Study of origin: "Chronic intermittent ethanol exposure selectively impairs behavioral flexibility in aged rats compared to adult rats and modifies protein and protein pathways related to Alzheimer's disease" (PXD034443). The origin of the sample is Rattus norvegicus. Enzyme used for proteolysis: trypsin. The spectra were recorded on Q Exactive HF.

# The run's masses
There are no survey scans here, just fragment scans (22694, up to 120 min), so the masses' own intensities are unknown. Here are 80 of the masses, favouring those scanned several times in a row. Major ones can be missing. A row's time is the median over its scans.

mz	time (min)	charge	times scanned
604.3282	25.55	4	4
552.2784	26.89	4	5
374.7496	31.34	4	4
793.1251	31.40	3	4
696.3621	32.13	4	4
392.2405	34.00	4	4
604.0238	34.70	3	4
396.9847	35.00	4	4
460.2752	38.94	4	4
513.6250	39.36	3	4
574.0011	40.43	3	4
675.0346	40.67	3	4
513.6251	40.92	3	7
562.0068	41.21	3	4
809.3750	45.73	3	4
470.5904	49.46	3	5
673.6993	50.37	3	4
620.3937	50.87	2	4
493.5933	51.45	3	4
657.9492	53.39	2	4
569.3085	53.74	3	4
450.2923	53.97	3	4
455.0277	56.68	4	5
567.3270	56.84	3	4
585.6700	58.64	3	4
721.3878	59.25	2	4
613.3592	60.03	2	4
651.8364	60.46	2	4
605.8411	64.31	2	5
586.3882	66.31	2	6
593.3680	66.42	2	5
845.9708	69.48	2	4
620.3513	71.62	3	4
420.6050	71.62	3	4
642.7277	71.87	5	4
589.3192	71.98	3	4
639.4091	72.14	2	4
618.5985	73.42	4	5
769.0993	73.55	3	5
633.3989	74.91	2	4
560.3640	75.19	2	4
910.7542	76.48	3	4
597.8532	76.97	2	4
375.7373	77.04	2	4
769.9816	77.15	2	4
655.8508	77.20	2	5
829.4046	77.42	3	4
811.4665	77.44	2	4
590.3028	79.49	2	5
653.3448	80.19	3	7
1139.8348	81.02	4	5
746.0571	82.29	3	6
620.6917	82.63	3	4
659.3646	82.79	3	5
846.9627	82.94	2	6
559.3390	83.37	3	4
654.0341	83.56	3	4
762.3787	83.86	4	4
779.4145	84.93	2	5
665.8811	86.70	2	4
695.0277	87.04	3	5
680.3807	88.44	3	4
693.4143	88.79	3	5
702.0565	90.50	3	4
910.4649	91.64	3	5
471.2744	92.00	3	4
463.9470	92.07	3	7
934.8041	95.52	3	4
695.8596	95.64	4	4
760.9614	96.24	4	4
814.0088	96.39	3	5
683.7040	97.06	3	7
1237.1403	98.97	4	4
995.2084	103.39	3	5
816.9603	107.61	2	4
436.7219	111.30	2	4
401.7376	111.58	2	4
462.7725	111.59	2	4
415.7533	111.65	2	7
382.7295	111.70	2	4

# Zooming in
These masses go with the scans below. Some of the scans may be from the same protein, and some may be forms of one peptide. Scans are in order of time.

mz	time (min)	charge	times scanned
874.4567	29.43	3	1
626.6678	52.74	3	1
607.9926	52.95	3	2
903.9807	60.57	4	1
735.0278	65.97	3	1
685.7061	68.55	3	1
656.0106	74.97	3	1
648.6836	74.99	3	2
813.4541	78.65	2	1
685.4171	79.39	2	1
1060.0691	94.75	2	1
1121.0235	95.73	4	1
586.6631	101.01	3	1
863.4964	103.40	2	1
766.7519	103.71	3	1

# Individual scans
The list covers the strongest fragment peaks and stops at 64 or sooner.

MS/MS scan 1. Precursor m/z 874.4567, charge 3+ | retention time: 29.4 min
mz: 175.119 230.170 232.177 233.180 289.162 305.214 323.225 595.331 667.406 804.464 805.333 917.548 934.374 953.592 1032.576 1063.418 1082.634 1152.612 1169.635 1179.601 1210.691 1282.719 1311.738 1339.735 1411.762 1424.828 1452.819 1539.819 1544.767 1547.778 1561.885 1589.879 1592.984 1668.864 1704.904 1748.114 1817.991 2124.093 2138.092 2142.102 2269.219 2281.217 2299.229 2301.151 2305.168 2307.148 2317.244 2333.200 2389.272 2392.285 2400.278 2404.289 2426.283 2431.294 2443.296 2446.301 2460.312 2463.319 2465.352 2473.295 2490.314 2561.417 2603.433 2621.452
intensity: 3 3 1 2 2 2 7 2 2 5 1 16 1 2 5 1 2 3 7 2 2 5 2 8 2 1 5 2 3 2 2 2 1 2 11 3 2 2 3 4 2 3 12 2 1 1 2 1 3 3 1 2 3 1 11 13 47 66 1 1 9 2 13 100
Marked peaks: 175.119 (y1), 289.162 (y2), 305.214 (cleaved tag), 2333.200 (b11), 934.374 (y7), 1063.418 (y8), 805.333 (y6)
Likeliest peptide: [TMTpro]-MK[TMTpro]K[TMTpro]EEEEEEEENR, strong
From: Family with sequence similarity 177, member A1 (Fam177a1, A0ABK0LN17)

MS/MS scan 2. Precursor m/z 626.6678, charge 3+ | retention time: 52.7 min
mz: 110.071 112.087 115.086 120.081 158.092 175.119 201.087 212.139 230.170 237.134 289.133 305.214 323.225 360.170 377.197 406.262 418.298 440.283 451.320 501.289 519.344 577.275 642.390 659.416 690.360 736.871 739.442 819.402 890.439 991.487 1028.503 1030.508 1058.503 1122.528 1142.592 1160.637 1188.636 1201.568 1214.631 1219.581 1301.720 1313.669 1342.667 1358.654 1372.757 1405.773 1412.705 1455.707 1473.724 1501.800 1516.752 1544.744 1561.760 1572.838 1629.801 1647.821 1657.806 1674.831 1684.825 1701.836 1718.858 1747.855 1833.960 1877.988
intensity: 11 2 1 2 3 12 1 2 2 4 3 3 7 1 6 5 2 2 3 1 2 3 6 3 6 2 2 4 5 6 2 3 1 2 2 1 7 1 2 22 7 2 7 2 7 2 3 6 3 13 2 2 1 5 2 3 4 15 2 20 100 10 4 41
Marked peaks: 1877.988 (prec), 1219.581 (y11), 1501.800 (b11), 175.119 (y1), 1372.757 (b10), 1188.636 (b8), 1301.720 (b9), 991.487 (y9), 690.360 (y6), 377.197 (y3), 1455.707 (y13-NH3), 642.390 (b3-NH3), 890.439 (y8), 406.262 (b1), 1572.838 (b12), 819.402 (y7), 305.214 (cleaved tag), 158.092 (y1-NH3), 289.133 (y2-NH3), 577.275 (y5), 659.416 (b3), 1122.528 (y10), 1358.654 (y12-NH3), 112.087 (Imm-R-NH3), 739.442 (b4-NH3), 736.871 (y13++), 360.170 (y3-NH3), 1160.637 (a8), 1201.568 (y11-H2O)
Likeliest peptide: [TMTpro]-TPRPMTAELAEAMR, very strong
From: Contactin-associated protein 1 (Cntnap1, P97846)

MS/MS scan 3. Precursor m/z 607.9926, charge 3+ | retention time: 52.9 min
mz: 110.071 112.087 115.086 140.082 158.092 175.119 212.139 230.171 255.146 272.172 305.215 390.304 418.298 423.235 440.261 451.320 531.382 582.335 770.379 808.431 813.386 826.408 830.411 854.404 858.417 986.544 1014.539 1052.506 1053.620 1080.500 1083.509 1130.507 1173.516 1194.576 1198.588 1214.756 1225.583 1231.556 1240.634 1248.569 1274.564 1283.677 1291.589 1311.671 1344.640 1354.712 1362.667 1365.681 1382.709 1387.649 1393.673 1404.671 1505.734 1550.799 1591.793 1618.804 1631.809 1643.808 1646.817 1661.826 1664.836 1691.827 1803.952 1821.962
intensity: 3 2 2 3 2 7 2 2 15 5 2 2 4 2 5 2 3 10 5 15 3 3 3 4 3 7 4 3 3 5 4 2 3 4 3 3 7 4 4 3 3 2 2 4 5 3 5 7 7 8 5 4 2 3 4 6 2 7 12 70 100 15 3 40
Marked peaks: 1821.962 (prec), 255.146 (y2-NH3), 808.431 (y8), 582.335 (y6), 1387.649 (y14-NH3), 986.544 (a7), 1382.709 (b11), 175.119 (y1), 440.261 (y4), 272.172 (y2), 1311.671 (b10), 418.298 (b1), 1240.634 (b9), 1014.539 (b7), 1404.671 (y14), 1274.564 (y13-NH3), 1354.712 (a11), 1550.799 (b13), 531.382 (b2), 1173.516 (y12-NH3), 1291.589 (y13), 158.092 (y1-NH3), 423.235 (y4-NH3), 1283.677 (a10), 112.087 (Imm-R-NH3), 305.215 (cleaved tag), 390.304 (a1)
Likeliest peptide: [TMTpro]-ILTGSSEPEAAPAPR, carrying a sodium ion in place of a proton (+21.982 Da) at an undetermined site, strong
From: ProSAAS (Pcsk1n, Q9QXU9)

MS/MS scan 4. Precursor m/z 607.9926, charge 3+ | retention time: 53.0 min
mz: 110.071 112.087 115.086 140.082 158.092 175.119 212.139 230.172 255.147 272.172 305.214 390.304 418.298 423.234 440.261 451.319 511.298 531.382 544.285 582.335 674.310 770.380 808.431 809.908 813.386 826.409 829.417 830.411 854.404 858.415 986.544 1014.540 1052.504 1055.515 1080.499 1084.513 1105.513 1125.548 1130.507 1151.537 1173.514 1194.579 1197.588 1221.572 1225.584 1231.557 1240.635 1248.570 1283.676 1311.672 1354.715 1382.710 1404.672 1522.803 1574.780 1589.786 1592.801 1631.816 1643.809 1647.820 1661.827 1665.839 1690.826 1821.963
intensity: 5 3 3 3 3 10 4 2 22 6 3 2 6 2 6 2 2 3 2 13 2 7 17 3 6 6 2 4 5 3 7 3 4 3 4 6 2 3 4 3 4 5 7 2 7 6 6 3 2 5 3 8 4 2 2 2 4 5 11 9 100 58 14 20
Same precursor as scan 3 and at about the same time. Shared peaks include scan 3's b10, b11, y1, y2, y4, y6, y8 and y14.
Marked peaks: 255.147 (y2-NH3), 1821.963 (prec), 808.431 (y8), 582.335 (y6), 175.119 (y1), 1382.710 (b11), 986.544 (a7), 1240.635 (b9), 418.298 (b1), 272.172 (y2), 440.261 (y4), 1311.672 (b10), 1404.672 (y14), 1173.514 (y12-NH3), 112.087 (Imm-R-NH3), 158.092 (y1-NH3), 531.382 (b2), 1354.715 (a11), 305.214 (cleaved tag), 1014.540 (b7), 511.298 (y5), 1283.676 (a10), 423.234 (y4-NH3), 390.304 (a1)
Likeliest peptide: [TMTpro]-ILTGSSEPEAAPAPR + a sodium ion in place of a proton (+21.982 Da) (site open), strong
From: ProSAAS (Pcsk1n, Q9QXU9)

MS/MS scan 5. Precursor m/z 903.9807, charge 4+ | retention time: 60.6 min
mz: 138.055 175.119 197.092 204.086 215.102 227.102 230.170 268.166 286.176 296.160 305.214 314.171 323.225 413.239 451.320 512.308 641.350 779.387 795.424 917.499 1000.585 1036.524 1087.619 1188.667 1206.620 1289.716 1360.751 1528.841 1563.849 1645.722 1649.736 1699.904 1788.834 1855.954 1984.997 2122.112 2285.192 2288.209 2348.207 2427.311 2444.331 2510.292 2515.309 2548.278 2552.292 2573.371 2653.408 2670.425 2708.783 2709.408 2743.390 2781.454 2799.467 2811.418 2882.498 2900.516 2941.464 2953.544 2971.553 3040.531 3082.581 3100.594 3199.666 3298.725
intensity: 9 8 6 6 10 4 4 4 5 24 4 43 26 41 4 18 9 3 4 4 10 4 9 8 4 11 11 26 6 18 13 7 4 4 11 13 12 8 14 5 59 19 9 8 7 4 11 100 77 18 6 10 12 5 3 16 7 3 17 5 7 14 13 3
Marked peaks: -
Likeliest peptide: unassigned

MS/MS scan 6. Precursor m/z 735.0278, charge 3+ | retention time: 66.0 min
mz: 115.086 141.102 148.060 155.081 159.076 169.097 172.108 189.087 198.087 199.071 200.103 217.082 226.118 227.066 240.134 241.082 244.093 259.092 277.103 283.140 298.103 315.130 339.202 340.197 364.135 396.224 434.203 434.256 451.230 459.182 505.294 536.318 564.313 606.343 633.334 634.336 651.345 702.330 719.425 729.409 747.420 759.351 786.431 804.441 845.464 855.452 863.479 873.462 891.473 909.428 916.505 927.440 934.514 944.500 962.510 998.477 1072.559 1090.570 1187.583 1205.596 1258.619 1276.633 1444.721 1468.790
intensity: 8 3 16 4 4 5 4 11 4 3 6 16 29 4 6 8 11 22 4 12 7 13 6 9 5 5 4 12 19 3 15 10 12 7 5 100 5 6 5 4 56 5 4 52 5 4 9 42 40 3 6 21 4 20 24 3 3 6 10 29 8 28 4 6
Marked peaks: 634.336 (b3), 747.420 (b4), 804.441 (b5), 873.462 (b6-H2O), 891.473 (b6), 1205.596 (b9), 226.118 (int. PQ), 1276.633 (b10), 962.510 (b7), 259.092 (y2-H2O), 927.440 (y9), 944.500 (b7-H2O), 451.230 (int. PAGPQ), 217.082 (int. SE), 148.060 (y1), 505.294 (b2), 315.130 (int. AQD), 283.140 (int. GPQ), 434.256 (b1), 564.313 (int. PAGPQL), 189.087 (int. SE-CO), 244.093 (int. QD), 1187.583 (b9-H2O), 863.479 (a6), 1258.619 (b10-H2O), 606.343 (a3), 200.103 (int. AQ), 702.330 (y6), 240.134 (int. APA), 1090.570 (b8), 339.202 (int. PQL), 719.425 (a4), 396.224 (int. GPQL), 759.351 (y7), 364.135 (y3), 169.097 (int. AP), 729.409 (b4-H2O), 786.431 (b5-H2O), 155.081 (int. GP), 277.103 (y2), 159.076 (int. SA), 172.108 (int. AQ-CO), 1444.721 (b12), 934.514 (a7), 1072.559 (b8-H2O), 998.477 (y10), 141.102 (int. AP-CO), 909.428 (y9-H2O), 199.071 (int. SE-H2O)
Likeliest peptide: [TMTpro]-EAELGSAQDAPAGPQLSEE, very strong
From: Ankyrin repeat and MYND domain containing 2 (Ankmy2, A0ABK0LW01)

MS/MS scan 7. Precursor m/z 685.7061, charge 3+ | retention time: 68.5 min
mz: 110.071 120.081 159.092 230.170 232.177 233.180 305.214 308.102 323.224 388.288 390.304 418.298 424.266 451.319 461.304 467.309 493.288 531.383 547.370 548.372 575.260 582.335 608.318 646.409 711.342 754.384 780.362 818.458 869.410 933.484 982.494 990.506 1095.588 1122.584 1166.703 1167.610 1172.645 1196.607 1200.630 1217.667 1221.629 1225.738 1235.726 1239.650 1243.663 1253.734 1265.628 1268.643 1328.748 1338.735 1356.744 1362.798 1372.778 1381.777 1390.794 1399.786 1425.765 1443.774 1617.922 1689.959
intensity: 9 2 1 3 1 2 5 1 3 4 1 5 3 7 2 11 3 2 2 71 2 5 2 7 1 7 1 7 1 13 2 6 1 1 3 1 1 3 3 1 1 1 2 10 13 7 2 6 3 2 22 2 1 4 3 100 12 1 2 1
Marked peaks: 548.372 (y2), 1356.744 (b10), 933.484 (b6), 451.319 (y1), 646.409 (b3), 818.458 (b5), 990.506 (b7), 305.214 (cleaved tag), 418.298 (b1), 424.266 (int. GPLR), 1328.748 (a10), 531.383 (b2), 1338.735 (b10-H2O), 390.304 (a1)
Likeliest peptide: [TMTpro]-LLDGDDGPLRC[Trioxidation]PK[TMTpro], strong
From: Copine-6 (Cpne6, A6KH05)

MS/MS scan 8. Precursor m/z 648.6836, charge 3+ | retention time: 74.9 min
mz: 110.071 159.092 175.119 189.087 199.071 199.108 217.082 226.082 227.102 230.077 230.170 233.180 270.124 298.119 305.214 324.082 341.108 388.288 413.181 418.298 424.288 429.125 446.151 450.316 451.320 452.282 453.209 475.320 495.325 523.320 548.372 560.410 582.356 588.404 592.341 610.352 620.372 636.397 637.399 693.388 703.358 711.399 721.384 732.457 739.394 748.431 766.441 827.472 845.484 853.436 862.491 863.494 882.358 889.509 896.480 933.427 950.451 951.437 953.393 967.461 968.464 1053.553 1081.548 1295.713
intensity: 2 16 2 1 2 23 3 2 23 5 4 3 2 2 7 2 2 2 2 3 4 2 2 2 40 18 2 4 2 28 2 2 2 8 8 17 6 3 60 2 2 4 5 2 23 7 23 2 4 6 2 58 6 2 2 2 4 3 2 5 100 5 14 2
Marked peaks: 968.464 (b6), 637.399 (y2), 863.494 (y4), 451.320 (y1), 523.320 (b2), 199.108 (int. PE-CO), 766.441 (y3), 739.394 (b4), 227.102 (int. PE), 452.282 (b1), 610.352 (b3), 159.092 (Imm-W), 1081.548 (b7), 592.341 (b3-H2O), 748.431 (y3-H2O), 305.214 (cleaved tag), 853.436 (b5), 620.372 (y2-NH3), 721.384 (b4-H2O), 230.077 (int. ND), 1053.553 (a7), 845.484 (y4-H2O), 950.451 (b6-H2O), 424.288 (a1), 711.399 (a4), 951.437 (b6-NH3), 217.082 (int. SE), 199.071 (int. SE-H2O), 446.151 (int. SEND), 495.325 (a2), 413.181 (int. PEW), 582.356 (a3), 189.087 (int. SE-CO)
Likeliest peptide: [TMTpro]-FASENDLPEWK[TMTpro], very strong
From: RAN binding protein 1 (Ranbp1, D4A2G9)

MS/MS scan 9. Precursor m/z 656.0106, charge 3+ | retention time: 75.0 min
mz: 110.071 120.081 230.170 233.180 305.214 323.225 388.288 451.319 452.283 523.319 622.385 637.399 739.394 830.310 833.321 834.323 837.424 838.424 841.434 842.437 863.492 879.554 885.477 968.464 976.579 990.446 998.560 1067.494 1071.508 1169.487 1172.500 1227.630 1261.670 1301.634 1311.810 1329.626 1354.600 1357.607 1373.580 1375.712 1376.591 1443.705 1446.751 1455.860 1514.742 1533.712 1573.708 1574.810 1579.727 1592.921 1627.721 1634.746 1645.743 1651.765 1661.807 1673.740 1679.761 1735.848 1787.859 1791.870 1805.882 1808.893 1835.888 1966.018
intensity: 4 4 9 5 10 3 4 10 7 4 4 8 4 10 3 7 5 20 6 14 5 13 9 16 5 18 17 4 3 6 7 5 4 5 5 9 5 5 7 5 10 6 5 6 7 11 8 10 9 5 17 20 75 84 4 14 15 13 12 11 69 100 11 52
Marked peaks: 1966.018 (prec), 990.446 (b6), 451.319 (y1), 305.214 (cleaved tag), 1329.626 (b9), 637.399 (y2), 452.283 (b1), 1514.742 (y10), 1443.705 (y9), 863.492 (y4), 1227.630 (y7), 976.579 (y5), 1301.634 (a9), 120.081 (Imm-F), 523.319 (b2), 739.394 (b4)
Likeliest peptide: [TMTpro]-FASENDLPEWK[TMTpro] with a sodium ion in place of a proton (+21.982 Da) (unlocalised), weak
From: RAN binding protein 1 (Ranbp1, D4A2G9), if the peptide is right

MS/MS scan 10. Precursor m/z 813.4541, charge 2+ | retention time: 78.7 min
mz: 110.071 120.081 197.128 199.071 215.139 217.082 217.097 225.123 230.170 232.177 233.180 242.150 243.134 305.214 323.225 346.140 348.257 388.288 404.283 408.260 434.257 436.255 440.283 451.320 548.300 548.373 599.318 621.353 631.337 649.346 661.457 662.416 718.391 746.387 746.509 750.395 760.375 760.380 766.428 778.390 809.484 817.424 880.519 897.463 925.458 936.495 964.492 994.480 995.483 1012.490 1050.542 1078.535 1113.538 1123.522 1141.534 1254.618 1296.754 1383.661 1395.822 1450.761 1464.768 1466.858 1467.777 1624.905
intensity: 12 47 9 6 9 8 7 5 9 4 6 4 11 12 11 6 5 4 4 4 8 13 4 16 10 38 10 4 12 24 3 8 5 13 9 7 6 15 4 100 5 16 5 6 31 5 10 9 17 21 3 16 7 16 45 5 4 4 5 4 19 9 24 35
Marked peaks: 120.081 (Imm-F), 548.373 (y2), 1078.535 (b6), 451.320 (y1), 817.424 (b4), 436.255 (b1), 746.387 (b3), 305.214 (cleaved tag), 599.318 (b2), 964.492 (b5), 662.416 (y3), 880.519 (y5), 718.391 (a3), 809.484 (y4), 936.495 (a5), 408.260 (a1), 1050.542 (a6)
Likeliest peptide: [TMTpro]-MYFAFNPK[TMTpro], very strong
From: Insulin-like growth factor 1 receptor (Igf1r, P24062)

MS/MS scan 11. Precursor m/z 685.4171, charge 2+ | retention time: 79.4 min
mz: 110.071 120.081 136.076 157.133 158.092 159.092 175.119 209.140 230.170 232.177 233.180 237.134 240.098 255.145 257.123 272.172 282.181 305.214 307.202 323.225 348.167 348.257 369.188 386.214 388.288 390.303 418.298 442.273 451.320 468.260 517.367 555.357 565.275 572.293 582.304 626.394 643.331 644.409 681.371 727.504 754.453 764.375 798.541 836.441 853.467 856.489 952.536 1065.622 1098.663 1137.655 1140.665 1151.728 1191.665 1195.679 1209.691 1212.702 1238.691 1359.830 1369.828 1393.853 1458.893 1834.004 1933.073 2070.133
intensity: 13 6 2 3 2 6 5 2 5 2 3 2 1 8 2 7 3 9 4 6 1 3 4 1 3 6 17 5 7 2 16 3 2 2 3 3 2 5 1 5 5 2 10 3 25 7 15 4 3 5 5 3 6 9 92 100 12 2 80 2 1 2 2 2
Marked peaks: 1369.828 (prec), 853.467 (y7), 418.298 (b1), 517.367 (b2), 952.536 (y8), 798.541 (b5), 305.214 (cleaved tag), 255.145 (y2-NH3), 272.172 (y2), 390.303 (a1), 159.092 (Imm-W), 175.119 (y1), 727.504 (b4), 369.188 (y3-NH3), 582.304 (int. PLAWN), 836.441 (y7-NH3), 282.181 (int. PLA), 1098.663 (b7), 572.293 (y4), 643.331 (y5), 468.260 (y8-NH3++), 158.092 (y1-NH3), 386.214 (y3)
Likeliest peptide: [TMTpro]-IVPLAWNPR, very strong
From: Contactin-associated protein 1 (Cntnap1, P97846)

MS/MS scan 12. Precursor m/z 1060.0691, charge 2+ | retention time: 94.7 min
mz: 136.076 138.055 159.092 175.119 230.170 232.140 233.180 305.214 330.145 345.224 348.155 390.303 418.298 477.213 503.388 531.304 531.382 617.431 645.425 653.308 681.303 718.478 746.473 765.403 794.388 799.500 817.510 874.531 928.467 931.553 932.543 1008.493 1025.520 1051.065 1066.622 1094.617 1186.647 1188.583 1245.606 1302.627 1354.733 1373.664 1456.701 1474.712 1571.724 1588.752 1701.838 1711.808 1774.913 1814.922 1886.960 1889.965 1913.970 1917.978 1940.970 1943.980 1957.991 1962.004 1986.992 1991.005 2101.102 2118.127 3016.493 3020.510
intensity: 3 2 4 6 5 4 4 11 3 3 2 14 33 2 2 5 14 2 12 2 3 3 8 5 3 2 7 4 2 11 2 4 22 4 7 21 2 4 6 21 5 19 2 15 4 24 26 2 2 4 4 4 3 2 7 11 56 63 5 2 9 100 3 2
Marked peaks: 418.298 (b1), 1701.838 (y15), 1588.752 (y14), 1025.520 (y8), 1302.627 (y11), 1094.617 (b8), 1373.664 (y12), 1474.712 (y13), 531.382 (b2), 390.303 (a1), 645.425 (b3), 931.553 (b7), 305.214 (cleaved tag), 746.473 (b4), 817.510 (b5), 1066.622 (a8), 175.119 (y1), 1245.606 (y10), 765.403 (y6), 531.304 (y4), 1354.733 (b10), 232.140 (y2), 1188.583 (y9), 1571.724 (y14-NH3), 1008.493 (y8-NH3), 874.531 (b6), 159.092 (Imm-W), 1051.065 (prec-H2O++), 330.145 (int. PYS-H2O), 681.303 (int. PYSFW), 345.224 (y3), 136.076 (Imm-Y), 718.478 (a4), 794.388 (int. PYSFWI), 348.155 (int. PYS), 503.388 (a2), 799.500 (b5-H2O), 617.431 (a3), 1456.701 (y13-H2O), 1774.913 (b13), 928.467 (y7)
Likeliest peptide: [TMTpro]-LLNTAGGYPYSFWIGR, very strong
From: Contactin-associated protein 1 (Cntnap1, P97846)

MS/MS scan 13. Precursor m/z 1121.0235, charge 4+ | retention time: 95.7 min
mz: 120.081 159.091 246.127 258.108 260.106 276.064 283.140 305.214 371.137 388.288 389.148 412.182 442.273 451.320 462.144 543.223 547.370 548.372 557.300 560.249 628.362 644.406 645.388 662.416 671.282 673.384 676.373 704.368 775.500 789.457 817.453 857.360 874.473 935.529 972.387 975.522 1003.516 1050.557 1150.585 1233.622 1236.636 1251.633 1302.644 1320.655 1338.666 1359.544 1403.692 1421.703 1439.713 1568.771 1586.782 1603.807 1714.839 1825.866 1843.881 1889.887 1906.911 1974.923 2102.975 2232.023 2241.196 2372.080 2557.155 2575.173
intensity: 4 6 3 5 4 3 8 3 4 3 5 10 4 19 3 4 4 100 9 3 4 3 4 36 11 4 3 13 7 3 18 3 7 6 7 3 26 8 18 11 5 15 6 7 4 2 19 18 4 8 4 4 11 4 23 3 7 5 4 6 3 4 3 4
Marked peaks: 548.372 (y2), 662.416 (y3), 1003.516 (b6), 1843.881 (b13), 451.320 (y1), 1150.585 (b7), 1421.703 (b10-H2O), 817.453 (b4), 1251.633 (b8), 704.368 (b3), 1233.622 (b8-H2O), 1714.839 (b12), 671.282 (int. PGQEMQ), 412.182 (int. PGQE), 557.300 (b2), 1568.771 (b11-H2O), 1050.557 (y6), 283.140 (int. ANP), 1906.911 (y13), 1320.655 (b9-H2O), 775.500 (y4), 874.473 (b5), 935.529 (y5), 2232.023 (b16), 159.091 (Imm-W), 258.108 (int. QE), 389.148 (int. QEM), 1236.636 (y7), 1974.923 (b14), 543.223 (int. PGQEM), 120.081 (Imm-F), 442.273 (b1), 2102.975 (b15), 1825.866 (b13-H2O), 1338.666 (b9), 1439.713 (b10), 2372.080 (b18-H2O), 1586.782 (b11), 371.137 (int. QEM-H2O), 2575.173 (b20), 260.106 (int. MQ), 645.388 (y3-NH3), 975.522 (a6), 789.457 (a4), 305.214 (cleaved tag), 2557.155 (b20-H2O), 462.144 (int. WDC[Carbamidomethyl]), 644.406 (y3-H2O), 676.373 (a3), 1889.887 (y13-NH3), 276.064 (int. DC[Carbamidomethyl])
Likeliest peptide: [TMTpro]-HDFIGEFTSTFQEMQEGTANPGQEMQWDC[Carbamidomethyl]INPK[TMTpro], very strong
From: Copine-6 (Cpne6, A6KH05)

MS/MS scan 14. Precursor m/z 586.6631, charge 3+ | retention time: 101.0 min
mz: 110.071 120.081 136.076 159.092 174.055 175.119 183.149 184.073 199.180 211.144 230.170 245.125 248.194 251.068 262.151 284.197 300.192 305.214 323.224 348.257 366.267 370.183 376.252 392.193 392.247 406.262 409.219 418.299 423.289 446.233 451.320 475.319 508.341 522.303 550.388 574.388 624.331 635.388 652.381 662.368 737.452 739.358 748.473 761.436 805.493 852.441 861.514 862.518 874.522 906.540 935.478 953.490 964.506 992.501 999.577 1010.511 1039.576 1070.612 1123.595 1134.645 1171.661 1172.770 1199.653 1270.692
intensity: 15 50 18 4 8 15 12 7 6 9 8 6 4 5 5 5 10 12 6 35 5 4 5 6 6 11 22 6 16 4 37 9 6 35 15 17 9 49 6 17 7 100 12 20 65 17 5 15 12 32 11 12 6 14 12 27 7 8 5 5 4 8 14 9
Marked peaks: 739.358 (b3), 805.493 (y7), 120.081 (Imm-F), 635.388 (y5), 522.303 (y4), 906.540 (y8), 1010.511 (b6), 409.219 (y3), 852.441 (b4), 175.119 (y1), 992.501 (b6-H2O), 953.490 (b5), 305.214 (cleaved tag), 748.473 (y6), 935.478 (b5-H2O), 406.262 (b1), 624.331 (b2), 245.125 (y2-NH3), 392.193 (y3-NH3), 1123.595 (b7), 1134.645 (y10), 262.151 (y2), 284.197 (int. GLL), 159.092 (Imm-W)
Likeliest peptide: [TMTpro]-TW[Dioxidation]DLTGLLLFSR, strong
From: Contactin-associated protein 1 (Cntnap1, P97846)

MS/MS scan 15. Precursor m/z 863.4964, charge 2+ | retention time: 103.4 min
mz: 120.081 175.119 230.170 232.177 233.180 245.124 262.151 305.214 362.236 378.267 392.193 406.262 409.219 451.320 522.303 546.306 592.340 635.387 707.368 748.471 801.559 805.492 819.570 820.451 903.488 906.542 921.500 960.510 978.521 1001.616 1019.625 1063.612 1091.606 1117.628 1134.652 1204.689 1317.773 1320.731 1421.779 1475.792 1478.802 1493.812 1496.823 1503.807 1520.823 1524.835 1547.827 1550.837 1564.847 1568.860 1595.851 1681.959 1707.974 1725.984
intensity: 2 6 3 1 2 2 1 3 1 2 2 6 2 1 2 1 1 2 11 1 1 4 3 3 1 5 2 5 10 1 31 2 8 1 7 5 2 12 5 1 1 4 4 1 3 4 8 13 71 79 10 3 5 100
Compared with scan 14, this peptide measures about 31.99 Da lighter. The peaks in common include that scan's y2, y3, y4, y5, y6, y7, y8 and y10. Shifted by that mass: that scan's b2 to 592.340, b3 to 707.368, b4 to 820.451, b5 to 921.500, b6 to 978.521.
Marked peaks: 1725.984 (prec), 1019.625 (y9), 1320.731 (y11), 707.368 (b3), 978.521 (b6), 1091.606 (b7), 1134.652 (y10), 406.262 (b1), 175.119 (y1), 906.542 (y8), 960.510 (b6-H2O), 1204.689 (b8), 805.492 (y7), 820.451 (b4), 305.214 (cleaved tag), 921.500 (b5), 635.387 (y5), 120.081 (Imm-F), 392.193 (y3-NH3), 522.303 (y4), 1317.773 (b9), 245.124 (y2-NH3), 409.219 (y3), 378.267 (a1), 1063.612 (a7), 903.488 (b5-H2O), 262.151 (y2), 592.340 (b2), 1117.628 (y10-NH3), 1001.616 (y9-H2O), 748.471 (y6)
Likeliest peptide: [TMTpro]-TWDLTGLLLFSR, very strong
From: Contactin-associated protein 1 (Cntnap1, P97846)

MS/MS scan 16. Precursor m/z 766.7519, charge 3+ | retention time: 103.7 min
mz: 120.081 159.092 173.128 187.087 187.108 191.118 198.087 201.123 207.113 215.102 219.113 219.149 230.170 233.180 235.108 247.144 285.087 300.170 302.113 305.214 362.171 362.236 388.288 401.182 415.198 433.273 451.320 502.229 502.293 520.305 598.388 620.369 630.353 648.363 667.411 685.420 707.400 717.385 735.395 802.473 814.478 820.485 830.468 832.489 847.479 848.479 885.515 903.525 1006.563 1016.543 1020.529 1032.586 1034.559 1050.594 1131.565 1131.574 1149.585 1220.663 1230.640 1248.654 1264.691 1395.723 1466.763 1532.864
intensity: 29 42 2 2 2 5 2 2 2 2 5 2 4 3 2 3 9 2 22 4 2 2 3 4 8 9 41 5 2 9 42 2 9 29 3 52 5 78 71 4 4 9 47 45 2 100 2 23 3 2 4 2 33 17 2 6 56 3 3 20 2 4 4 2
Marked peaks: 848.479 (b6), 717.385 (b5-H2O), 735.395 (b5), 1149.585 (b8), 685.420 (y3), 830.468 (b6-H2O), 832.489 (y4), 159.092 (Imm-W), 598.388 (y2), 451.320 (y1), 1034.559 (b7), 120.081 (Imm-F), 648.363 (b4), 903.525 (y5), 302.113 (int. WD), 1248.654 (b9), 1050.594 (y6), 520.305 (b3), 433.273 (b2), 820.485 (a6), 630.353 (b4-H2O), 415.198 (int. LWD), 1131.574 (b8-H2O), 502.229 (int. SLWD), 191.118 (int. FA-CO), 219.113 (int. FA), 707.400 (a5), 305.214 (cleaved tag), 814.478 (y4-H2O), 401.182 (int. WDV), 1466.763 (b11), 1395.723 (b10), 1006.563 (a7), 1220.663 (a9), 667.411 (y3-H2O), 1230.640 (b9-H2O), 247.144 (int. VF), 207.113 (int. FS-CO), 362.171 (int. DVF), 173.128 (int. SL-CO), 201.123 (int. SL), 362.236 (b1), 620.369 (a4), 235.108 (int. FS), 187.108 (int. DV-CO), 215.102 (int. DV), 219.149 (int. VF-CO), 502.293 (b3-H2O), 1016.543 (b7-H2O), 300.170 (int. LW), 885.515 (y5-H2O), 1264.691 (y8), 1032.586 (y6-H2O)
Likeliest peptide: [TMTpro]-GASQSLWDVFAFSFK[TMTpro], very strong
From: Contactin-associated protein 1 (Cntnap1, P97846)

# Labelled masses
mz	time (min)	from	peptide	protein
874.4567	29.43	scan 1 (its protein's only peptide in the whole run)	[TMTpro]-MK[TMTpro]K[TMTpro]EEEEEEEENR	Fam177a1 (rests on one peptide)
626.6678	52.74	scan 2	[TMTpro]-TPRPMTAELAEAMR	Cntnap1
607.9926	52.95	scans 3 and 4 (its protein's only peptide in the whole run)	[TMTpro]-ILTGSSEPEAAPAPR + a sodium ion in place of a proton (+21.982 Da) (site open)	Pcsk1n (rests on one peptide)
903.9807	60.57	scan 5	unlabelled	-
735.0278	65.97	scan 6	[TMTpro]-EAELGSAQDAPAGPQLSEE	Ankmy2
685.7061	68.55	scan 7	[TMTpro]-LLDGDDGPLRC[Trioxidation]PK[TMTpro]	Cpne6
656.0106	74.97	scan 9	[TMTpro]-FASENDLPEWK[TMTpro] and a sodium ion in place of a proton (+21.982 Da), position not fixed by the fragments (only a guess)	Ranbp1, if the peptide is right
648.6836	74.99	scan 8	[TMTpro]-FASENDLPEWK[TMTpro]	Ranbp1
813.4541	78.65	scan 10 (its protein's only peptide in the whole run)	[TMTpro]-MYFAFNPK[TMTpro]	Igf1r (rests on one peptide)
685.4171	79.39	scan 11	[TMTpro]-IVPLAWNPR	Cntnap1
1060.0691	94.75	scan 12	[TMTpro]-LLNTAGGYPYSFWIGR	Cntnap1
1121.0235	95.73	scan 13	[TMTpro]-HDFIGEFTSTFQEMQEGTANPGQEMQWDC[Carbamidomethyl]INPK[TMTpro]	Cpne6
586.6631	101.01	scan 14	[TMTpro]-TW[Dioxidation]DLTGLLLFSR	Cntnap1
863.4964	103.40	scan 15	[TMTpro]-TWDLTGLLLFSR	Cntnap1
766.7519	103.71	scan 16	[TMTpro]-GASQSLWDVFAFSFK[TMTpro]	Cntnap1

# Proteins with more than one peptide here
- Scans 2, 11, 12, 14, 15 and 16: 5 peptides of Contactin-associated protein 1 (Cntnap1, P97846). These scans cover residues 149-157, 191-205, 392-403, 683-698 and 1228-1241 of its 1381 residues.
- Scans 7 and 13: 2 peptides of Copine-6 (Cpne6, A6KH05). These scans cover residues 236-268 and 481-493 of its 557 residues.